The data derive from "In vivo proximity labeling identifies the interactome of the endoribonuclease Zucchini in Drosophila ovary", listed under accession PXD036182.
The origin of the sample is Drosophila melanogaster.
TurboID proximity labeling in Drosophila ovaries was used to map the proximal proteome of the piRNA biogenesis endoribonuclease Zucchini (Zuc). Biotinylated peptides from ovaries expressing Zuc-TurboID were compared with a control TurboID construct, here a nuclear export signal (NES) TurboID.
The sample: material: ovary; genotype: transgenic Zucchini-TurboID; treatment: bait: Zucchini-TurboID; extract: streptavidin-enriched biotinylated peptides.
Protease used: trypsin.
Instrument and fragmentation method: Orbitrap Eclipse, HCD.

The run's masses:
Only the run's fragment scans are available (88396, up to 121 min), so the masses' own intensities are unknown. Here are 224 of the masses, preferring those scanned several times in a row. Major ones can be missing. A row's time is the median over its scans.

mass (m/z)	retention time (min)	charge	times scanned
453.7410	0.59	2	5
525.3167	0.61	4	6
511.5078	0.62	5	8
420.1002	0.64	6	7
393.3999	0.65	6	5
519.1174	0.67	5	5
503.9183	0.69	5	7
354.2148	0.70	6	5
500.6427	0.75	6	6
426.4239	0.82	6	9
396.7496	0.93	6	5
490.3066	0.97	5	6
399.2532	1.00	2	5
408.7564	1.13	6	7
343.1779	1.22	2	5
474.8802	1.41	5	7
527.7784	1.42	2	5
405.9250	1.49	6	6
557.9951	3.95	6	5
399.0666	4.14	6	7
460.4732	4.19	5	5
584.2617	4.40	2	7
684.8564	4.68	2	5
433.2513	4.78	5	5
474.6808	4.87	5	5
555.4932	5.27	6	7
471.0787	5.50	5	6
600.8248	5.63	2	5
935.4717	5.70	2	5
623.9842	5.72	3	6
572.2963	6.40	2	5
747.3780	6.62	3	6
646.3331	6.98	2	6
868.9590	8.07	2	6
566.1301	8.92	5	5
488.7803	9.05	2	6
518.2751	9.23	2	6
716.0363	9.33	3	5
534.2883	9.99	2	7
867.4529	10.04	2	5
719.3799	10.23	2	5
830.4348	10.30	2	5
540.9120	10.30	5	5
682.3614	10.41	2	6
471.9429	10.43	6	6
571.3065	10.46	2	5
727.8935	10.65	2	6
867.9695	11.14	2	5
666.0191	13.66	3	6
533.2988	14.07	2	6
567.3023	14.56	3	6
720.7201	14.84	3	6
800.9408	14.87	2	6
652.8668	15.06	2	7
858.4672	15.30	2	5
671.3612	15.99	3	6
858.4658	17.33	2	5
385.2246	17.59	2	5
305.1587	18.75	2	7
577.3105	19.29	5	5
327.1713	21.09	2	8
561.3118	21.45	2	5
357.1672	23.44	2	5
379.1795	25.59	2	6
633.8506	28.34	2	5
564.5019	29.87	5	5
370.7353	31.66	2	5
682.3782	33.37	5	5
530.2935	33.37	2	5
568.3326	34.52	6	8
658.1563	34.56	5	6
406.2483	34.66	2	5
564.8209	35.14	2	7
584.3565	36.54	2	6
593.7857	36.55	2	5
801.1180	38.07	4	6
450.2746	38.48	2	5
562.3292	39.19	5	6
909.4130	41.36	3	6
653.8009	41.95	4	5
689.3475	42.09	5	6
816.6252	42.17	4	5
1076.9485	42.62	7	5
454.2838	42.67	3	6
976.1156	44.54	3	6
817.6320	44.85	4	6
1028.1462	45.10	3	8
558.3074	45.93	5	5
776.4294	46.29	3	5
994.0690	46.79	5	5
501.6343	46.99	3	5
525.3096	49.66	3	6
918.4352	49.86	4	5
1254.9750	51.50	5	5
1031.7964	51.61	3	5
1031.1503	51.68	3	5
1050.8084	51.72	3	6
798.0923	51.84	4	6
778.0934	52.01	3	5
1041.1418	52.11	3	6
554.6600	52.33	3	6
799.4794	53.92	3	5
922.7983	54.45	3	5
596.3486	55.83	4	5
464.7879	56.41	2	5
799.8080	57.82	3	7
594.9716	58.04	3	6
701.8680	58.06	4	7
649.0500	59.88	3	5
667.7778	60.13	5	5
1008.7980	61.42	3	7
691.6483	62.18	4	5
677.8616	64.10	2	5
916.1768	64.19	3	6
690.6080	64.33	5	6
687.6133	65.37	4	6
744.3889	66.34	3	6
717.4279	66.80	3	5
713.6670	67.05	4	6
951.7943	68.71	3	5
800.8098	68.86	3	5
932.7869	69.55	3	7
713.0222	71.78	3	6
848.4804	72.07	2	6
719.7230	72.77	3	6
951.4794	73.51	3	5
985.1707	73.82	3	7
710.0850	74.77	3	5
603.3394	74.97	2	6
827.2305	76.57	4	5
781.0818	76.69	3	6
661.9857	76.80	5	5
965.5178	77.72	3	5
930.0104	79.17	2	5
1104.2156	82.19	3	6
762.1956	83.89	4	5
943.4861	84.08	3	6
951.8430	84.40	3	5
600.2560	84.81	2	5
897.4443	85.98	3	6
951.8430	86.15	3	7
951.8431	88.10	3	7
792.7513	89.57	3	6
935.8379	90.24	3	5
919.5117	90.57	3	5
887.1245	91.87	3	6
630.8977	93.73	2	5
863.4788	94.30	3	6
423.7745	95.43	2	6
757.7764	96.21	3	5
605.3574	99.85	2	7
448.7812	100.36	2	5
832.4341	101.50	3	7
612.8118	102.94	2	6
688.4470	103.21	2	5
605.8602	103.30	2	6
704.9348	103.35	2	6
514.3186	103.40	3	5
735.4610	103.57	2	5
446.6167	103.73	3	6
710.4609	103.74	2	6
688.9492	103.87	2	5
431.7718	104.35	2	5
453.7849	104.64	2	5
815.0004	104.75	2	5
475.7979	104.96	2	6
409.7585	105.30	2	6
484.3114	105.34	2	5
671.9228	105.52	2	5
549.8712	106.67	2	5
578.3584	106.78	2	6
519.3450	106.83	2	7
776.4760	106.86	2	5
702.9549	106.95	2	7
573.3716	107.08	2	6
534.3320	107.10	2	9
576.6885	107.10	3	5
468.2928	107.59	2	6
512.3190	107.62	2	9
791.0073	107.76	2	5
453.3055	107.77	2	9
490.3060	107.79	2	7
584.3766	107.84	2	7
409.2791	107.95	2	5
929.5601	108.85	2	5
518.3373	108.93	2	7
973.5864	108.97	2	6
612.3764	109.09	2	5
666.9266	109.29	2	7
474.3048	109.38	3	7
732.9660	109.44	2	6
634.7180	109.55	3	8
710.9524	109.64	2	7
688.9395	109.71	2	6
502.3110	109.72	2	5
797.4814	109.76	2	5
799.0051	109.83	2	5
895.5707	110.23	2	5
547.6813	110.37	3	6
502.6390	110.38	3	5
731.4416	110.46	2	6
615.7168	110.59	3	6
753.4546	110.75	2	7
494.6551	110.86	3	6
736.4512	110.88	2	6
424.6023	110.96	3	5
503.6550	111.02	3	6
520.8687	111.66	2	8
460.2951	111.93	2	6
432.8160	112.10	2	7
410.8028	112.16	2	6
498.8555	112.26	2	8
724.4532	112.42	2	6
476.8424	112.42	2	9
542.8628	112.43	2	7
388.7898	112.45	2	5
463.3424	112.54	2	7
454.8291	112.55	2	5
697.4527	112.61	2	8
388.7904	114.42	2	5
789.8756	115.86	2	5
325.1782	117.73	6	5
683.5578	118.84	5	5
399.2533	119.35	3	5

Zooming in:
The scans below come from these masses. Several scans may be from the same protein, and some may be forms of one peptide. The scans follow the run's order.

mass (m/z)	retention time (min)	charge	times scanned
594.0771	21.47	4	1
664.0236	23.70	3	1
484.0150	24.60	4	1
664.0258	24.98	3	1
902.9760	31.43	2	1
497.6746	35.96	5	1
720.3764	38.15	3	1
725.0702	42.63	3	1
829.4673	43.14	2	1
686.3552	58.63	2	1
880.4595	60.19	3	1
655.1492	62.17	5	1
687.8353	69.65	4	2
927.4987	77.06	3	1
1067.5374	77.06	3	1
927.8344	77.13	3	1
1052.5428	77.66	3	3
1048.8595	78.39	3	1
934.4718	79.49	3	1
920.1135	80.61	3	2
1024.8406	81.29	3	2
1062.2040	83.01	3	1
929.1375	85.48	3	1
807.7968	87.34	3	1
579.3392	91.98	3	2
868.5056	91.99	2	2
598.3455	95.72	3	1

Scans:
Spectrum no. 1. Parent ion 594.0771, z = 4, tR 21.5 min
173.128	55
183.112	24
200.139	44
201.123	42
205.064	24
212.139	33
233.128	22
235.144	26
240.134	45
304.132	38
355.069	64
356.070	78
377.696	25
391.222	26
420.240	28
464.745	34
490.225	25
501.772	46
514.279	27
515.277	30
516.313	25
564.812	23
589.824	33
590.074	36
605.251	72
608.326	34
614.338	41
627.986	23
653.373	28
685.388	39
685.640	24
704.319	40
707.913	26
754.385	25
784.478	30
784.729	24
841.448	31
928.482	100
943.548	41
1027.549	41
Rank 1: QVGRKSDIYVSLVSSTHQVAAK (0.90)
From: Rab GDP dissociation inhibitor (Gdi, Q9VLB7)
Peak annotations: 516.313 y5, 653.373 y6, 841.448 y8, 928.482 y9, 464.745 y9^2+, 1027.549 y10, 514.279 y10^2+, 614.338 y12^2+, 201.123 y2-NH3, 754.385 b7-NH3, 377.696 b7-NH3^2+, 515.277 b9-H2O^2+, 564.812 b10-H2O^2+, 608.326 b11-H2O^2+, 200.139 a2, 589.824 parent-NH3^4+, 590.074 parent-NH3^4+ iso1

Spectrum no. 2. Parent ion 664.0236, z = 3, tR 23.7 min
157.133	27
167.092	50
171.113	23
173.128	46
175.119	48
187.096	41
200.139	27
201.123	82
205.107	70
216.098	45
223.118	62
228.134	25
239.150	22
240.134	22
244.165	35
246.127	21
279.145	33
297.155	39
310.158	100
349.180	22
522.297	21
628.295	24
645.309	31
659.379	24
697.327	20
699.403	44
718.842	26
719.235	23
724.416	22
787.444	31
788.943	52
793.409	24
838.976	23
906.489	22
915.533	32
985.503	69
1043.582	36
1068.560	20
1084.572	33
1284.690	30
Rank 1: KSDIYVSLVSSTH[Carbamidomethyl]QVAAK (0.35)
From: Rab GDP dissociation inhibitor (Gdi, Q9VLB7), if the peptide is right
Peak annotations: 985.503 y9, 1084.572 y10, 1284.690 y12, 793.409 b7, 906.489 b8, 200.139 y2-H2O, 201.123 y2-NH3

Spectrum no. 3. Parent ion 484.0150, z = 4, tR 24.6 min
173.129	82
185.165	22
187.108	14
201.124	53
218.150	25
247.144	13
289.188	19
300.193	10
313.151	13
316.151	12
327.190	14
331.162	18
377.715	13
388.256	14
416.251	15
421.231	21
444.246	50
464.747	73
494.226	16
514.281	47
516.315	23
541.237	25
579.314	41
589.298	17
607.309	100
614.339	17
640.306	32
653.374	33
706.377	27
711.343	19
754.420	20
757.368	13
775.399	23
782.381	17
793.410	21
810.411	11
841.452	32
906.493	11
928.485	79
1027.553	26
Relative to scan 1, the neutral mass is about 440.25 Da lighter. Recurring here: that scan's y5, y6, y8, y9, y9^2+, y10, y10^2+ and y12^2+.
Rank 1: KSDIYVSLVSSTHQVAAK (0.99)
From: Rab GDP dissociation inhibitor (Gdi, Q9VLB7)
Peak annotations: 218.150 y2, 289.188 y3, 388.256 y4, 516.315 y5, 653.374 y6, 327.190 y6^2+, 754.420 y7, 377.715 y7^2+, 841.452 y8, 421.231 y8^2+, 928.485 y9, 464.747 y9^2+, 1027.553 y10, 514.281 y10^2+, 614.339 y12^2+, 331.162 b3, 444.246 b4, 607.309 b5, 706.377 b6, 793.410 b7, 906.493 b8, 201.124 y2-NH3, 313.151 b3-H2O, 589.298 b5-H2O, 775.399 b7-H2O, 416.251 a4, 579.314 a5, 187.108 int VS, 300.193 int VSL, 316.151 int SDI

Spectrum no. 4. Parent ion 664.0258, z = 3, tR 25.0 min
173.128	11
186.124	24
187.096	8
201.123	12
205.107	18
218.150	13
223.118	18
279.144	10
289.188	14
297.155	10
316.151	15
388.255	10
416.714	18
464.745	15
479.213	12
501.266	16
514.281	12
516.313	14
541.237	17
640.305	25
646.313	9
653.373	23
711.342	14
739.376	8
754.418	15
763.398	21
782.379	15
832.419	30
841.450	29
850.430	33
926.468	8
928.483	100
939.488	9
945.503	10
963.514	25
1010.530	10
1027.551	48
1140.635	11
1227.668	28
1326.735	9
Compared with scan 3, this peptide measures about 57.02 Da heavier. Recurring here: scan 3's y5, y6, y7, y8, y9, y9^2+, y10 and y10^2+. Shifted by that mass: that scan's b4 to 501.266, b6 to 763.398, b7 to 850.430, b8 to 963.514.
Rank 1: [Carbamidomethyl]-KSDIYVSLVSSTHQVAAK (0.85)
From: Rab GDP dissociation inhibitor (Gdi, Q9VLB7)
Peak annotations: 218.150 y2, 289.188 y3, 388.255 y4, 516.313 y5, 653.373 y6, 754.418 y7, 841.450 y8, 928.483 y9, 464.745 y9^2+, 1027.551 y10, 514.281 y10^2+, 1140.635 y11, 1227.668 y12, 1326.735 y13, 186.124 b1, 501.266 b4, 763.398 b6, 850.430 b7, 963.514 b8, 201.123 y2-NH3, 1010.530 y10-NH3, 646.313 b5-H2O, 832.419 b7-H2O, 416.714 b7-H2O^2+, 945.503 b8-H2O, 316.151 int SDI, 479.213 int SDIY

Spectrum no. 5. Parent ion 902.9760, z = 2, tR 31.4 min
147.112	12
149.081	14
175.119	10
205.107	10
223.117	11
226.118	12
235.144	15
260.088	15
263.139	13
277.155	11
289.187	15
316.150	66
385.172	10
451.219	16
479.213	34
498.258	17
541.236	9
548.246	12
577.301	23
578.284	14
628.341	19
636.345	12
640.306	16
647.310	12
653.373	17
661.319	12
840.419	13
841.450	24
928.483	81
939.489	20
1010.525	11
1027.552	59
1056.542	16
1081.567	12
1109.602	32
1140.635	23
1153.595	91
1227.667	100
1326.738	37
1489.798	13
Compared with scan 3, the neutral mass is about 128.09 Da lighter. Shared peaks include scan 3's y3, y6, y8, y9 and y10. Moved by the same mass: scan 3's b4 to 316.150 (b3 here), b5 to 479.213 (b4 here), b6 to 578.284 (b5 here).
Rank 1: SDIYVSLVSSTHQVAAK (0.99)
From: Rab GDP dissociation inhibitor (Gdi, Q9VLB7)
Peak annotations: 147.112 y1, 289.187 y3, 653.373 y6, 841.450 y8, 928.483 y9, 1027.552 y10, 1140.635 y11, 1227.667 y12, 1326.738 y13, 1489.798 y14, 316.150 b3, 479.213 b4, 578.284 b5, 636.345 y6-NH3, 1010.525 y10-NH3, 451.219 a4, 235.144 int YV-CO, 263.139 int YV, 277.155 int IY

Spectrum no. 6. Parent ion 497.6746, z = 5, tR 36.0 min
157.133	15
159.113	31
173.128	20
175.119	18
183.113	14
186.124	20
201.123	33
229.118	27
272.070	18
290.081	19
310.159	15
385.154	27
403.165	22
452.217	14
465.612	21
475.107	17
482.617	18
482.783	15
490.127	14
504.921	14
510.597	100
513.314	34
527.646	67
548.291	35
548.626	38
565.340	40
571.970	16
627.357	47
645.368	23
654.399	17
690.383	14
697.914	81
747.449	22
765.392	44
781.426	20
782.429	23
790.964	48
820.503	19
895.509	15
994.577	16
Rank 1: EC[Carbamidomethyl]ILSGMLSVSGKKVLHIDRNK (0.99)
From: Rab GDP dissociation inhibitor (Gdi, Q9VLB7)
Peak annotations: 645.368 y5, 782.429 y6, 895.509 y7, 994.577 y8, 654.399 y11^2+, 697.914 y12^2+, 465.612 y12^3+, 747.449 y13^2+, 790.964 y14^2+, 527.646 y14^3+, 565.340 y15^3+, 290.081 b2, 403.165 b3, 627.357 y5-H2O, 272.070 b2-H2O, 385.154 b3-H2O, 173.128 int LS-CO, 183.113 int LS-H2O, 186.124 int GK, 201.123 int LS, 229.118 int ID

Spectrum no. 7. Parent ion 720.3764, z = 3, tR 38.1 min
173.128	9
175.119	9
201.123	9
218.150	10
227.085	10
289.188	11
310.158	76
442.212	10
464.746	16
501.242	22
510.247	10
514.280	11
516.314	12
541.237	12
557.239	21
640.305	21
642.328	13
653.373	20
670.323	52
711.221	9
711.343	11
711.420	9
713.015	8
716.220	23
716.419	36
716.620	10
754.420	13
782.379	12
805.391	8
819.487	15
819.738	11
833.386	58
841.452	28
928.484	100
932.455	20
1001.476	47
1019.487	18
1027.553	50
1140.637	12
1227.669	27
Compared with scan 4, this peptide measures about 169.05 Da heavier. Recurring here: that scan's y7, y8, y9, y9^2+, y10, y10^2+, y11 and y12. Moved by the same mass: that scan's b4 to 670.323, b6 to 932.455, b7 to 1019.487.
Rank 1: K[Biotin]SDIYVSLVSSTHQVAAK (0.80)
From: Rab GDP dissociation inhibitor (Gdi, Q9VLB7), if the peptide is right
Peak annotations: 218.150 y2, 289.188 y3, 516.314 y5, 653.373 y6, 754.420 y7, 841.452 y8, 928.484 y9, 464.746 y9^2+, 1027.553 y10, 514.280 y10^2+, 1140.637 y11, 1227.669 y12, 442.212 b2, 557.239 b3, 670.323 b4, 833.386 b5, 932.455 b6, 1019.487 b7, 510.247 b7^2+, 201.123 y2-NH3, 1001.476 b7-H2O, 501.242 b7-H2O^2+, 642.328 a4, 805.391 a5

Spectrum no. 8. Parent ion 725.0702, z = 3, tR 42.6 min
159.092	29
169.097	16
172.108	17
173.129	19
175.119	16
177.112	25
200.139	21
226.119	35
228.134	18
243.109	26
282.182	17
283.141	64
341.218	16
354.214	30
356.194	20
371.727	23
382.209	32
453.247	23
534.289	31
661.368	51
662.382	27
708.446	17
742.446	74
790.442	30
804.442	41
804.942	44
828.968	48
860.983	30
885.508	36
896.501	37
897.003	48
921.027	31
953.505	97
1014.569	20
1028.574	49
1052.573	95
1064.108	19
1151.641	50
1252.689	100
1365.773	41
Rank 1: GPQVALGNALTVVYQKSNSVK (0.99)
From: Drosophila dodeca-satellite protein 1 (Dp1, Q9U982)
Peak annotations: 534.289 y5, 662.382 y6, 790.442 y7, 953.505 y8, 1052.573 y9, 1151.641 y10, 1252.689 y11, 1365.773 y12, 804.442 y15^2+, 860.983 y16^2+, 896.501 y17^2+, 283.141 b3, 382.209 b4, 453.247 b5, 354.214 a4, 200.139 int QV-CO, 226.119 int PQ, 228.134 int QV, 243.109 int GNA, 341.218 int VALG, 356.194 int ALGN, 804.942 y15^2+ iso1, 897.003 y17^2+ iso1

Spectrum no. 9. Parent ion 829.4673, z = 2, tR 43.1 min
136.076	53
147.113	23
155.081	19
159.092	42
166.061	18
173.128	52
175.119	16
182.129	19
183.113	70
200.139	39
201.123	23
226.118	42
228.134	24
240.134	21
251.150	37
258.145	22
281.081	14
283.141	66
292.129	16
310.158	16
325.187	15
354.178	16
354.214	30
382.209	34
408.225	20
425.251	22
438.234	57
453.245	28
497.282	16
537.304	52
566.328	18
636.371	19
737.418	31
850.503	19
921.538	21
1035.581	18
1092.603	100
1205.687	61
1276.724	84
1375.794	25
Compared with scan 8, the neutral mass is about 515.27 Da lighter. Shared peaks include scan 8's b3, b4 and b5. Shifted by that mass: that scan's y6 to 147.113 (y1 here), y8 to 438.234 (y3 here), y9 to 537.304 (y4 here), y10 to 636.371 (y5 here), y11 to 737.418 (y6 here).
Rank 1: GPQVALGNALTVVYQK (0.99)
From: Drosophila dodeca-satellite protein 1 (Dp1, Q9U982)
Peak annotations: 147.113 y1, 438.234 y3, 537.304 y4, 636.371 y5, 737.418 y6, 850.503 y7, 921.538 y8, 1035.581 y9, 1092.603 y10, 1205.687 y11, 1276.724 y12, 1375.794 y13, 155.081 b2, 283.141 b3, 382.209 b4, 453.245 b5, 566.328 b6, 258.145 y2-NH3, 354.214 a4, 425.251 a5, 173.128 int TV-CO, 183.113 int TV-H2O, 200.139 int QV-CO, 201.123 int TV, 226.118 int PQ, 228.134 int QV, 292.129 int YQ, 325.187 int PQV, 136.076 imm. Y

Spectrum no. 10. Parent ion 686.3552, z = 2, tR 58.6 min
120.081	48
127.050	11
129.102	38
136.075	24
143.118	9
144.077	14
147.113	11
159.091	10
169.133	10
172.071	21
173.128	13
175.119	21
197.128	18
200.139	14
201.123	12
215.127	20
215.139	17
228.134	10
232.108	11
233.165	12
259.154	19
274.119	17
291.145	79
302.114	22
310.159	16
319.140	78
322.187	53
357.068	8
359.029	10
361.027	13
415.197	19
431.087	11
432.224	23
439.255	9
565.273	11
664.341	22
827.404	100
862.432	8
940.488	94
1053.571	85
Rank 1: [Carbamidomethyl]-NFLIYVQDFR (0.70)
From: Rab GDP dissociation inhibitor (Gdi, Q9VLB7), if the peptide is right
Peak annotations: 175.119 y1, 322.187 y2, 565.273 y4, 664.341 y5, 827.404 y6, 940.488 y7, 1053.571 y8, 172.071 b1, 319.140 b2, 432.224 b3, 302.114 b2-NH3, 415.197 b3-NH3, 144.077 a1, 291.145 a2, 200.139 int VQ-CO, 228.134 int VQ, 120.081 imm. F, 136.075 imm. Y

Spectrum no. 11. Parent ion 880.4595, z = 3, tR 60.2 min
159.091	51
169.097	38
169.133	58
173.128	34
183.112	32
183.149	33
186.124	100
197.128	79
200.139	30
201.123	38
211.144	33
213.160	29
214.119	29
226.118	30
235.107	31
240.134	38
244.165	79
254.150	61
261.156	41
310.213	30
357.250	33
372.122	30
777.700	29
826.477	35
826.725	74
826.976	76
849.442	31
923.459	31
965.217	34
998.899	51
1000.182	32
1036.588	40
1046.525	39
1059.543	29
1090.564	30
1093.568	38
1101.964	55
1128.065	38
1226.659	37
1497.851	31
Rank 1: LSAIYGGTYMLDKPIDEIVLGEGGK (0.60)
From: Rab GDP dissociation inhibitor (Gdi, Q9VLB7), if the peptide is right
Peak annotations: 261.156 y3, 1226.659 y12, 1046.525 y20^2+, 1128.065 y21^2+, 201.123 b2, 186.124 y2-H2O, 183.112 b2-H2O, 254.150 b3-H2O, 173.128 a2, 244.165 a3

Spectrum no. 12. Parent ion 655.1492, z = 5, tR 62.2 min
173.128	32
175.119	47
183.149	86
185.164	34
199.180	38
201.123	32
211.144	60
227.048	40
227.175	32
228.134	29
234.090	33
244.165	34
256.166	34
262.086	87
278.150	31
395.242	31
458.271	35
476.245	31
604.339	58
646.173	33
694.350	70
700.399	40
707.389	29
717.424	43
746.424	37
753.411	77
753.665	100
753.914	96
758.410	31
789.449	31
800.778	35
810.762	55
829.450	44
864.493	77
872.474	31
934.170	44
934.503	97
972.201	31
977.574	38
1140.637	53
Rank 1: TC[Carbamidomethyl]PLANSQYATVREEKGIIYLFIKTAER (0.90)
From: Protein MAK16 homolog (Rbm13, Q9W3B2)
Peak annotations: 175.119 y1, 476.245 y4, 604.339 y5, 717.424 y6, 864.493 y7, 977.574 y8, 1140.637 y9, 746.424 y19^3+, 800.778 y20^3+, 872.474 y22^3+, 934.170 y24^3+, 262.086 b2, 700.399 y6-NH3, 234.090 a2, 934.503 y24^3+ iso1

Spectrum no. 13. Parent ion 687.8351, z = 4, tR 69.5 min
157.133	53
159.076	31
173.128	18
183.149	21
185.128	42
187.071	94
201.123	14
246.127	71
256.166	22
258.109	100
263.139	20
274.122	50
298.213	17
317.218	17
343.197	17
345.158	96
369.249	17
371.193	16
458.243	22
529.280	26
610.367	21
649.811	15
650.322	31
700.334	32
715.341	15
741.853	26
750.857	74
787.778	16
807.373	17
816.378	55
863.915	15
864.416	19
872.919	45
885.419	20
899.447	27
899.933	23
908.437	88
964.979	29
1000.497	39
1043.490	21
Rank 1: unassigned

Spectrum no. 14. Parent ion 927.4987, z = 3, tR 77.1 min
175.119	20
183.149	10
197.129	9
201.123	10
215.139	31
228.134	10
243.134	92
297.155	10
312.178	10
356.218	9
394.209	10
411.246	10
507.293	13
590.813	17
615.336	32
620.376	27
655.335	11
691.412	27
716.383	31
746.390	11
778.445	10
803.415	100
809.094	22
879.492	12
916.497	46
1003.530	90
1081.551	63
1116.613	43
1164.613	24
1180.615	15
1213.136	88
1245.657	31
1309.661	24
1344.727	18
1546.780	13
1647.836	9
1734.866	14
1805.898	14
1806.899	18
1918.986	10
Rank 1: LELPPAQLLASTSDVELSLSTGFVHR (0.99)
From: GH12965p (Dmel\CG11127, Q7JRM5)
Peak annotations: 175.119 y1, 312.178 y2, 411.246 y3, 615.336 y5, 716.383 y6, 803.415 y7, 916.497 y8, 1003.530 y9, 1116.613 y10, 1245.657 y11, 1344.727 y12, 1546.780 y14, 1647.836 y15, 1734.866 y16, 1805.898 y17, 1918.986 y18, 1164.613 y22^2+, 1213.136 y23^2+, 809.094 y23^3+, 243.134 b2, 356.218 b3, 215.139 a2, 201.123 int LS, 297.155 int PAQ, 394.209 int PPAQ, 507.293 int PPAQL, 620.376 int PPAQLL, 1806.899 y17 iso1

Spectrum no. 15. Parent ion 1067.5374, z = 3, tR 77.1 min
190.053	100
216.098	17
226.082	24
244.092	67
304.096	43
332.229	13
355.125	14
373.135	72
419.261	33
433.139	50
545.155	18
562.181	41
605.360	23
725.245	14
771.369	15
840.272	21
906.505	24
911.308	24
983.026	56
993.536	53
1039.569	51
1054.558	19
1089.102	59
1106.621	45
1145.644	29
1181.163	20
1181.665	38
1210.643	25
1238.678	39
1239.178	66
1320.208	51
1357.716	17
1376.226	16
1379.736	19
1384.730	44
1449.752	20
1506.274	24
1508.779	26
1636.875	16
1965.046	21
Rank 1: [Acetyl]-M[Oxidation]NEEYDAIVLGTGLKEC[Carbamidomethyl]ILSGMLSVSGKK (0.99)
From: Rab GDP dissociation inhibitor (Gdi, Q9VLB7)
Peak annotations: 332.229 y3, 419.261 y4, 605.360 y6, 906.505 y9, 993.536 y10, 1106.621 y11, 1379.736 y13, 1508.779 y14, 1636.875 y15, 1965.046 y19, 983.026 y19^2+, 1039.569 y20^2+, 1089.102 y21^2+, 1145.644 y22^2+, 1181.163 y23^2+, 1238.678 y24^2+, 1320.208 y25^2+, 1384.730 y26^2+, 1506.274 y28^2+, 190.053 b1, 304.096 b2, 433.139 b3, 562.181 b4, 725.245 b5, 840.272 b6, 911.308 b7, 1376.226 y26-NH3^2+, 545.155 b4-NH3, 216.098 int GTG, 226.082 int NE-H2O, 244.092 int NE, 355.125 int NEE-H2O, 373.135 int NEE, 1181.665 y23^2+ iso1, 1239.178 y24^2+ iso1

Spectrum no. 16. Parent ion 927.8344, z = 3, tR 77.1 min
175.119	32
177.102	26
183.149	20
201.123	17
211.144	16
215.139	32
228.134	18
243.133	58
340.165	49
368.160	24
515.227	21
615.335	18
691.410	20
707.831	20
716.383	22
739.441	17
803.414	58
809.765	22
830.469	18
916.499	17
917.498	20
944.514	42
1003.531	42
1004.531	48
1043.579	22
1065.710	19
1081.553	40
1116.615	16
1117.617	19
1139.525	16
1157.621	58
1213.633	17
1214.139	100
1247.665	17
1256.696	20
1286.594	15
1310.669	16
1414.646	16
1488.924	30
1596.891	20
Rank 1: LELPPAQLLASTSDVELSLSTGFVHR selected as M+1 (0.90)
From: GH12965p (Dmel\CG11127, Q7JRM5)
Peak annotations: 175.119 y1, 615.335 y5, 716.383 y6, 803.414 y7, 916.499 y8, 1003.531 y9, 1116.615 y10, 243.133 b2, 215.139 a2, 917.498 y8 iso1, 1004.531 y9 iso1, 1117.617 y10 iso1

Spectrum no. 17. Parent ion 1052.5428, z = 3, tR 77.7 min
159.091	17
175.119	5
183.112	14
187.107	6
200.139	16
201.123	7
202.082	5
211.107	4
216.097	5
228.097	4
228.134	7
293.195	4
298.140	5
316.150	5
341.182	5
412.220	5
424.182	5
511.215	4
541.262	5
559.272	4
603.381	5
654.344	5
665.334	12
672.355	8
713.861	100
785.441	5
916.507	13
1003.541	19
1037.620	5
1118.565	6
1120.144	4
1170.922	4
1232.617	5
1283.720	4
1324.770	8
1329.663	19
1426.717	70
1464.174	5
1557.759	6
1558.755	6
Rank 1: GSTIAEILQLTGVSVEMPPNDSPSETITLR (0.90)
From: Drosophila dodeca-satellite protein 1 (Dp1, Q9U982)
Peak annotations: 175.119 y1, 603.381 y5, 916.507 y8, 1003.541 y9, 1118.565 y10, 1232.617 y11, 1329.663 y12, 665.334 y12^2+, 1426.717 y13, 713.861 y13^2+, 1557.759 y14, 559.272 b6, 672.355 b7, 785.441 b8, 1283.720 b13, 228.097 b3-H2O, 341.182 b4-H2O, 412.220 b5-H2O, 541.262 b6-H2O, 654.344 b7-H2O, 187.107 int VS, 298.140 int SVE-H2O, 316.150 int SVE, 424.182 int PPND, 511.215 int PPNDS, 1558.755 y14 iso1

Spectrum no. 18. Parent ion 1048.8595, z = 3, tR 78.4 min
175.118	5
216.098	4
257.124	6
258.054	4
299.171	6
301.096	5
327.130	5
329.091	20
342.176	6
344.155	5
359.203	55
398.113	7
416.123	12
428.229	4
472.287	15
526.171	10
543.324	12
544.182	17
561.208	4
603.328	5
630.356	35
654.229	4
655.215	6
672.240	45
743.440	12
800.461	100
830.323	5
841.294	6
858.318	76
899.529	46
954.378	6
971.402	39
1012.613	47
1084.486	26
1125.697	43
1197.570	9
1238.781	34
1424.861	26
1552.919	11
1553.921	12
Rank 1: NALLSLYNGDYNQWNIITMAVFPKC[Carbamidomethyl]AK (0.60)
From: Innexin inx4 (zpg, Q9VRX6), if the peptide is right
Peak annotations: 603.328 y5, 299.171 b3

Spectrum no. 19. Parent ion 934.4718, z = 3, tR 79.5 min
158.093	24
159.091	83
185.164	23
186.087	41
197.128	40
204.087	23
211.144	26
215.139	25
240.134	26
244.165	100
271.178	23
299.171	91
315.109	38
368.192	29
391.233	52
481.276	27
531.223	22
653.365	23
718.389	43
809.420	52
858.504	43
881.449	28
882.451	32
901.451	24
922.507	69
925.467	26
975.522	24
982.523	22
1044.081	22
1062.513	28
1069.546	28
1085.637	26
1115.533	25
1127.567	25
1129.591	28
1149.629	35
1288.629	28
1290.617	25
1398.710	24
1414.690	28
Rank 1: NALLSLYNGDYNQWNIITM[Oxidation]AVFPK (0.90)
From: Innexin inx4 (zpg, Q9VRX6)
Peak annotations: 244.165 y2, 391.233 y3, 809.420 y7, 922.507 y8, 1149.629 y10, 186.087 b2, 299.171 b3, 858.504 y8-CH4SO, 1085.637 y10-CH4SO, 481.276 b5-H2O, 158.093 a2, 271.178 a3, 197.128 int IT-H2O, 215.139 int IT, 159.091 imm. W

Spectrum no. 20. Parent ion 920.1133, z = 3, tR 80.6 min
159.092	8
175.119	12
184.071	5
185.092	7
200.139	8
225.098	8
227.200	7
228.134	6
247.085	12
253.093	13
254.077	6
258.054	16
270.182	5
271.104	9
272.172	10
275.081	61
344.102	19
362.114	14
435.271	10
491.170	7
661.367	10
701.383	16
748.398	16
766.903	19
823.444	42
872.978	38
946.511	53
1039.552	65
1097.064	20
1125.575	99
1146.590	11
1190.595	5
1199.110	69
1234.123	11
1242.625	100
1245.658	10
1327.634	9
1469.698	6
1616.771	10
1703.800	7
Rank 1: NC[Carbamidomethyl]SFGDWFVLMRVGNNISPELFR (0.99)
From: Innexin inx4 (zpg, Q9VRX6)
Peak annotations: 175.119 y1, 435.271 y3, 661.367 y5, 748.398 y6, 1146.590 y10, 1245.658 y11, 701.383 y12^2+, 766.903 y13^2+, 823.444 y14^2+, 872.978 y15^2+, 946.511 y16^2+, 1039.552 y17^2+, 1097.064 y18^2+, 1125.575 y19^2+, 1199.110 y20^2+, 1242.625 y21^2+, 275.081 b2, 362.114 b3, 1190.595 y20-NH3^2+, 1234.123 y21-NH3^2+, 258.054 b2-NH3, 344.102 b3-H2O, 491.170 b4-H2O, 247.085 a2, 185.092 int SP, 200.139 int NI-CO, 228.134 int NI, 159.092 imm. W

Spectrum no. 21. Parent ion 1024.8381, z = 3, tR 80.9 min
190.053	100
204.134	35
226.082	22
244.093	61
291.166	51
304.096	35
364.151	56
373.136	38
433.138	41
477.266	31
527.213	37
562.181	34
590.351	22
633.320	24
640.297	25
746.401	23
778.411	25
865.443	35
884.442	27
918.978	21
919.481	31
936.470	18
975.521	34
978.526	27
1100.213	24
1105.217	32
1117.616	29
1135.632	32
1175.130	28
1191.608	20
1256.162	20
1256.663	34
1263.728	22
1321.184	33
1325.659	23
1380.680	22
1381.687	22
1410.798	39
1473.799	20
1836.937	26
Relative to scan 15, this peptide measures about 128.10 Da lighter. Recurring here: that scan's b1, b2, b3 and b4. Moved by the same mass: that scan's y3 to 204.134 (y2 here), y4 to 291.166 (y3 here), y6 to 477.266 (y5 here), y9 to 778.411 (y8 here), y10 to 865.443 (y9 here).
Rank 1: [Acetyl]-M[Oxidation]NEEYDAIVLGTGLKEC[Carbamidomethyl]ILSGMLSVSGK (0.99)
From: Rab GDP dissociation inhibitor (Gdi, Q9VLB7)
Peak annotations: 204.134 y2, 291.166 y3, 477.266 y5, 590.351 y6, 778.411 y8, 865.443 y9, 978.526 y10, 1380.680 y13, 1836.937 y18, 918.978 y18^2+, 975.521 y19^2+, 1256.162 y24^2+, 190.053 b1, 304.096 b2, 433.138 b3, 562.181 b4, 226.082 int NE-H2O, 244.093 int NE, 373.136 int NEE, 919.481 y18^2+ iso1, 1256.663 y24^2+ iso1, 1381.687 y13 iso1

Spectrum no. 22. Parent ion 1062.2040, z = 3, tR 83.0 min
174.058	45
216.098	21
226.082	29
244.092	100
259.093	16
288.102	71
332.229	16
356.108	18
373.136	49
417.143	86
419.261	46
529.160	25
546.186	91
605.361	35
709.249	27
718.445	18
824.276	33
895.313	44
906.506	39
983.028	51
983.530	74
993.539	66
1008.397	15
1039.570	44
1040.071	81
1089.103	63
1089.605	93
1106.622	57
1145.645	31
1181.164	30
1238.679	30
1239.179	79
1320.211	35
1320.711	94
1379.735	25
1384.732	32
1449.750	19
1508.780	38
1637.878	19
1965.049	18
Relative to scan 15, this peptide measures about 16.00 Da lighter. Recurring here: scan 15's y19^2+, y20^2+, y21^2+, y22^2+, y23^2+, y24^2+, y25^2+ and y26^2+. Moved by the same mass: that scan's b1 to 174.058, b2 to 288.102, b3 to 417.143, b4 to 546.186, b5 to 709.249.
Rank 1: [Acetyl]-MNEEYDAIVLGTGLKEC[Carbamidomethyl]ILSGMLSVSGKK (0.99)
From: Rab GDP dissociation inhibitor (Gdi, Q9VLB7)
Peak annotations: 332.229 y3, 419.261 y4, 605.361 y6, 718.445 y7, 906.506 y9, 993.539 y10, 1106.622 y11, 1379.735 y13, 1508.780 y14, 1965.049 y19, 983.028 y19^2+, 1039.570 y20^2+, 1089.103 y21^2+, 1145.645 y22^2+, 1181.164 y23^2+, 1238.679 y24^2+, 1320.211 y25^2+, 1384.732 y26^2+, 174.058 b1, 288.102 b2, 417.143 b3, 546.186 b4, 709.249 b5, 824.276 b6, 895.313 b7, 1008.397 b8, 1089.605 y11-NH3, 529.160 b4-NH3, 216.098 int GTG, 226.082 int NE-H2O, 244.092 int NE, 259.093 int EE, 373.136 int NEE, 983.530 y19^2+ iso1, 1040.071 y20^2+ iso1, 1239.179 y24^2+ iso1, 1320.711 y25^2+ iso1

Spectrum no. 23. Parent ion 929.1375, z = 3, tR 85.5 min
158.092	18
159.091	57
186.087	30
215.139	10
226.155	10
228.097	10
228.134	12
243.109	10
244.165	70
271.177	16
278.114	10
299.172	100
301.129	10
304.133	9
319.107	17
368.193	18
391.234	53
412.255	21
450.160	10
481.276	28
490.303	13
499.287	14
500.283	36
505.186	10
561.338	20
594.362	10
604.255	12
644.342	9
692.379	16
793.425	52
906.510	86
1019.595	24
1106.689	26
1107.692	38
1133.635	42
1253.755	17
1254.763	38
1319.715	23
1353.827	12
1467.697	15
Against scan 19, the neutral mass is about 16.00 Da lighter. Recurring here: that scan's b2, b3, y2 and y3. Shifted by that mass: scan 19's y7 to 793.425, y8 to 906.510, y10 to 1133.635.
Rank 1: NALLSLYNGDYNQWNIITMAVFPK (0.99)
From: Innexin inx4 (zpg, Q9VRX6)
Peak annotations: 244.165 y2, 391.234 y3, 490.303 y4, 561.338 y5, 692.379 y6, 793.425 y7, 906.510 y8, 1019.595 y9, 1133.635 y10, 1319.715 y11, 186.087 b2, 299.172 b3, 412.255 b4, 499.287 b5, 226.155 y2-H2O, 481.276 b5-H2O, 594.362 b6-H2O, 158.092 a2, 271.177 a3, 215.139 int IT, 228.134 int NI, 243.109 int NQ, 278.114 int YN, 301.129 int WN, 304.133 int TMA, 450.160 int YNGD, 159.091 imm. W

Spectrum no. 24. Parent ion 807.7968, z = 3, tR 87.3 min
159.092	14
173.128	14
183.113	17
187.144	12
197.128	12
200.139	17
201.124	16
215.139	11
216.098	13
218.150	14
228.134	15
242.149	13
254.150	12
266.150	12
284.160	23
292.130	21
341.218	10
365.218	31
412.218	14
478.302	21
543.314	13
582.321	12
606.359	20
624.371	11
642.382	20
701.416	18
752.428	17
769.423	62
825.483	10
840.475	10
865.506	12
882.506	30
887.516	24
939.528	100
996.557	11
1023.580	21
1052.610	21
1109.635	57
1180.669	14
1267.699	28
Rank 1: LSTLQVGAIGTLSAGLGIYQIFAK (0.99)
From: Peroxin 11c, isoform B (Pex11c, A0A0B4K701)
Peak annotations: 218.150 y2, 365.218 y3, 183.113 y3^2+, 478.302 y4, 606.359 y5, 769.423 y6, 882.506 y7, 939.528 y8, 1052.610 y9, 1109.635 y10, 1180.669 y11, 1267.699 y12, 201.124 b2, 543.314 b5, 642.382 b6, 200.139 y2-H2O, 582.321 y11-NH3^2+, 284.160 b3-H2O, 624.371 b6-H2O, 752.428 b8-H2O, 865.506 b9-H2O, 1023.580 b11-H2O, 173.128 a2, 187.144 int TL-CO, 197.128 int TL-H2O, 215.139 int TL, 216.098 int SAG, 228.134 int QV, 242.149 int LQ, 292.130 int YQ, 341.218 int LQV

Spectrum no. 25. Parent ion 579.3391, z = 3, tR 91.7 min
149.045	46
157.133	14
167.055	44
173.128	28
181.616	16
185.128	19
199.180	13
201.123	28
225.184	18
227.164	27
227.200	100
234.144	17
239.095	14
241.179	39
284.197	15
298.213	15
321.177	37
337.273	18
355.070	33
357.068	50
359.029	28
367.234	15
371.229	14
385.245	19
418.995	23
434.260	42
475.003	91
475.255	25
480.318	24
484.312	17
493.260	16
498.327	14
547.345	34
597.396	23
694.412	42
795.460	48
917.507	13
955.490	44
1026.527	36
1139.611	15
Rank 1: VTVALLLAC[Carbamidomethyl]TFLLSSK (0.99)
From: Innexin inx4 (zpg, Q9VRX6)
Peak annotations: 234.144 y2, 321.177 y3, 434.260 y4, 547.345 y5, 694.412 y6, 795.460 y7, 955.490 y8, 1026.527 y9, 1139.611 y10, 201.123 b2, 371.229 b4, 484.312 b5, 597.396 b6, 173.128 a2, 284.197 int VAL, 298.213 int ALL, 385.245 int TVAL

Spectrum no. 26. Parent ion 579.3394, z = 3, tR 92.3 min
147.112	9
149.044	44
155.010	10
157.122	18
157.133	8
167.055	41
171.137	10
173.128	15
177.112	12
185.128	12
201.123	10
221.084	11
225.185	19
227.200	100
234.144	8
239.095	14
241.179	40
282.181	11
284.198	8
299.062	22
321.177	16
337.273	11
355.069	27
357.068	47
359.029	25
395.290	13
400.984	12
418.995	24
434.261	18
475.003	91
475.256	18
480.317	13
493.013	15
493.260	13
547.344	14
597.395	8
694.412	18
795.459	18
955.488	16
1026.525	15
Same precursor as scan 25. The peaks in common include scan 25's y2, y3, y4, y5, y6, y7, y8 and y9.
Rank 1: VTVALLLAC[Carbamidomethyl]TFLLSSK (0.99)
From: Innexin inx4 (zpg, Q9VRX6)
Peak annotations: 147.112 y1, 234.144 y2, 321.177 y3, 434.261 y4, 547.344 y5, 694.412 y6, 795.459 y7, 955.488 y8, 1026.525 y9, 201.123 b2, 597.395 b6, 282.181 b3-H2O, 173.128 a2, 284.198 int VAL

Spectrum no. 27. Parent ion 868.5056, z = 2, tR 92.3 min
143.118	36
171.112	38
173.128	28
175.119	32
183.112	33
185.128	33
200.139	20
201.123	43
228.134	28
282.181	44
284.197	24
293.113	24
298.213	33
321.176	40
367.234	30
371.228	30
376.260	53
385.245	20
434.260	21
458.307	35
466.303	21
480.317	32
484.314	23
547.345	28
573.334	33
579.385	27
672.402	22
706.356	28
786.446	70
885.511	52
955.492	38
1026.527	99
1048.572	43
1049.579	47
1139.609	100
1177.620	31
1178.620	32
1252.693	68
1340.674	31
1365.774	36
Same neutral mass as scan 26, at another charge and at about the same time. Recurring here: that scan's b2, y3, y4, y5, y8 and y9.
Rank 1: VTVALLLAC[Carbamidomethyl]TFLLSSK (0.99)
From: Innexin inx4 (zpg, Q9VRX6)
Peak annotations: 321.176 y3, 434.260 y4, 547.345 y5, 955.492 y8, 1026.527 y9, 1139.609 y10, 1252.693 y11, 1365.774 y12, 201.123 b2, 371.228 b4, 484.314 b5, 183.112 b2-H2O, 282.181 b3-H2O, 466.303 b5-H2O, 579.385 b6-H2O, 173.128 a2, 143.118 int VA-CO, 171.112 int VA, 185.128 int AL, 284.197 int VAL, 298.213 int ALL, 385.245 int TVAL

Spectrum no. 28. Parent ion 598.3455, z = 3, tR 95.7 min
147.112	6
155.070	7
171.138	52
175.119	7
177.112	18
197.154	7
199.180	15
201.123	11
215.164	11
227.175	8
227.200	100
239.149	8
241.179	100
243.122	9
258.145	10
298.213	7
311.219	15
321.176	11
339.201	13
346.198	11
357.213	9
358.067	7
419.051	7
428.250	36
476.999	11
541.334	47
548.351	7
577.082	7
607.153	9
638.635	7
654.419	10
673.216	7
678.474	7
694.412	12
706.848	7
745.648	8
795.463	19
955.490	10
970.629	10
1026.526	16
Compared with scan 27, the neutral mass is about 57.02 Da heavier. Recurring here: that scan's y3, y8 and y9. Moved by the same mass: scan 27's b2 to 258.145, b4 to 428.250, b5 to 541.334.
Rank 1: [Carbamidomethyl]-VTVALLLAC[Carbamidomethyl]TFLLSSK (0.75)
From: Innexin inx4 (zpg, Q9VRX6), if the peptide is right
Peak annotations: 147.112 y1, 321.176 y3, 694.412 y6, 795.463 y7, 955.490 y8, 1026.526 y9, 258.145 b2, 357.213 b3, 428.250 b4, 541.334 b5, 654.419 b6, 339.201 b3-H2O, 298.213 int ALL

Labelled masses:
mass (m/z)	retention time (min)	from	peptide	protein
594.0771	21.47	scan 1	QVGRKSDIYVSLVSSTHQVAAK	Gdi
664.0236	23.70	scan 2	KSDIYVSLVSSTH[Carbamidomethyl]QVAAK (only a guess)	Gdi, if the peptide is right
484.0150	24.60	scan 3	KSDIYVSLVSSTHQVAAK	Gdi
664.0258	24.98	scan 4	[Carbamidomethyl]-KSDIYVSLVSSTHQVAAK	Gdi
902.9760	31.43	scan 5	SDIYVSLVSSTHQVAAK	Gdi
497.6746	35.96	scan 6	EC[Carbamidomethyl]ILSGMLSVSGKKVLHIDRNK	Gdi
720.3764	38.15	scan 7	K[Biotin]SDIYVSLVSSTHQVAAK (uncertain)	Gdi, if the peptide is right
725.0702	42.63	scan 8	GPQVALGNALTVVYQKSNSVK	Dp1
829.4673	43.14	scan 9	GPQVALGNALTVVYQK	Dp1
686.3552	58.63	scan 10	[Carbamidomethyl]-NFLIYVQDFR (uncertain)	Gdi, if the peptide is right
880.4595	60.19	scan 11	LSAIYGGTYMLDKPIDEIVLGEGGK (uncertain)	Gdi, if the peptide is right
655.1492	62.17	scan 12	TC[Carbamidomethyl]PLANSQYATVREEKGIIYLFIKTAER	Rbm13
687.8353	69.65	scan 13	unknown	-
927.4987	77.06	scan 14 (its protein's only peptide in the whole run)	LELPPAQLLASTSDVELSLSTGFVHR	GH12965p (Q7JRM5) (rests on one peptide)
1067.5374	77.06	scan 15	[Acetyl]-M[Oxidation]NEEYDAIVLGTGLKEC[Carbamidomethyl]ILSGMLSVSGKK	Gdi
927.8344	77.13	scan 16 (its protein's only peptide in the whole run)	LELPPAQLLASTSDVELSLSTGFVHR selected as M+1	GH12965p (Q7JRM5) (rests on one peptide)
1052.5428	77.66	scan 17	GSTIAEILQLTGVSVEMPPNDSPSETITLR	Dp1
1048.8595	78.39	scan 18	NALLSLYNGDYNQWNIITMAVFPKC[Carbamidomethyl]AK (uncertain)	zpg, if the peptide is right
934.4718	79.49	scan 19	NALLSLYNGDYNQWNIITM[Oxidation]AVFPK	zpg
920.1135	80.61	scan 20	NC[Carbamidomethyl]SFGDWFVLMRVGNNISPELFR	zpg
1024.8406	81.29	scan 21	[Acetyl]-M[Oxidation]NEEYDAIVLGTGLKEC[Carbamidomethyl]ILSGMLSVSGK	Gdi
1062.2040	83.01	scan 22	[Acetyl]-MNEEYDAIVLGTGLKEC[Carbamidomethyl]ILSGMLSVSGKK	Gdi
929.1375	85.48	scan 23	NALLSLYNGDYNQWNIITMAVFPK	zpg
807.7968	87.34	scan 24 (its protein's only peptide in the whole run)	LSTLQVGAIGTLSAGLGIYQIFAK	Pex11c (rests on one peptide)
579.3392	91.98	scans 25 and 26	VTVALLLAC[Carbamidomethyl]TFLLSSK	zpg
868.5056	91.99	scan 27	VTVALLLAC[Carbamidomethyl]TFLLSSK	zpg
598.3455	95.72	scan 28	[Carbamidomethyl]-VTVALLLAC[Carbamidomethyl]TFLLSSK (uncertain)	zpg, if the peptide is right

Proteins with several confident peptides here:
- Scans 1, 3, 4, 5, 6, 15, 21 and 22: 6 peptides of Rab GDP dissociation inhibitor (Gdi, Q9VLB7). These scans cover residues 1-37 and 325-346 of its 443 residues. Scans 2, 7, 10 and 11 may belong here too.
- Scans 8, 9 and 17: 3 peptides of Drosophila dodeca-satellite protein 1 (Dp1, Q9U982). These scans cover residues 333-383 of its 1301 residues.
- Scans 19, 20, 23, 25, 26 and 27: 3 peptides of Innexin inx4 (zpg, Q9VRX6). These scans cover residues 30-45, 213-236 and 323-345 of its 367 residues. Scans 18 and 28 may belong here too.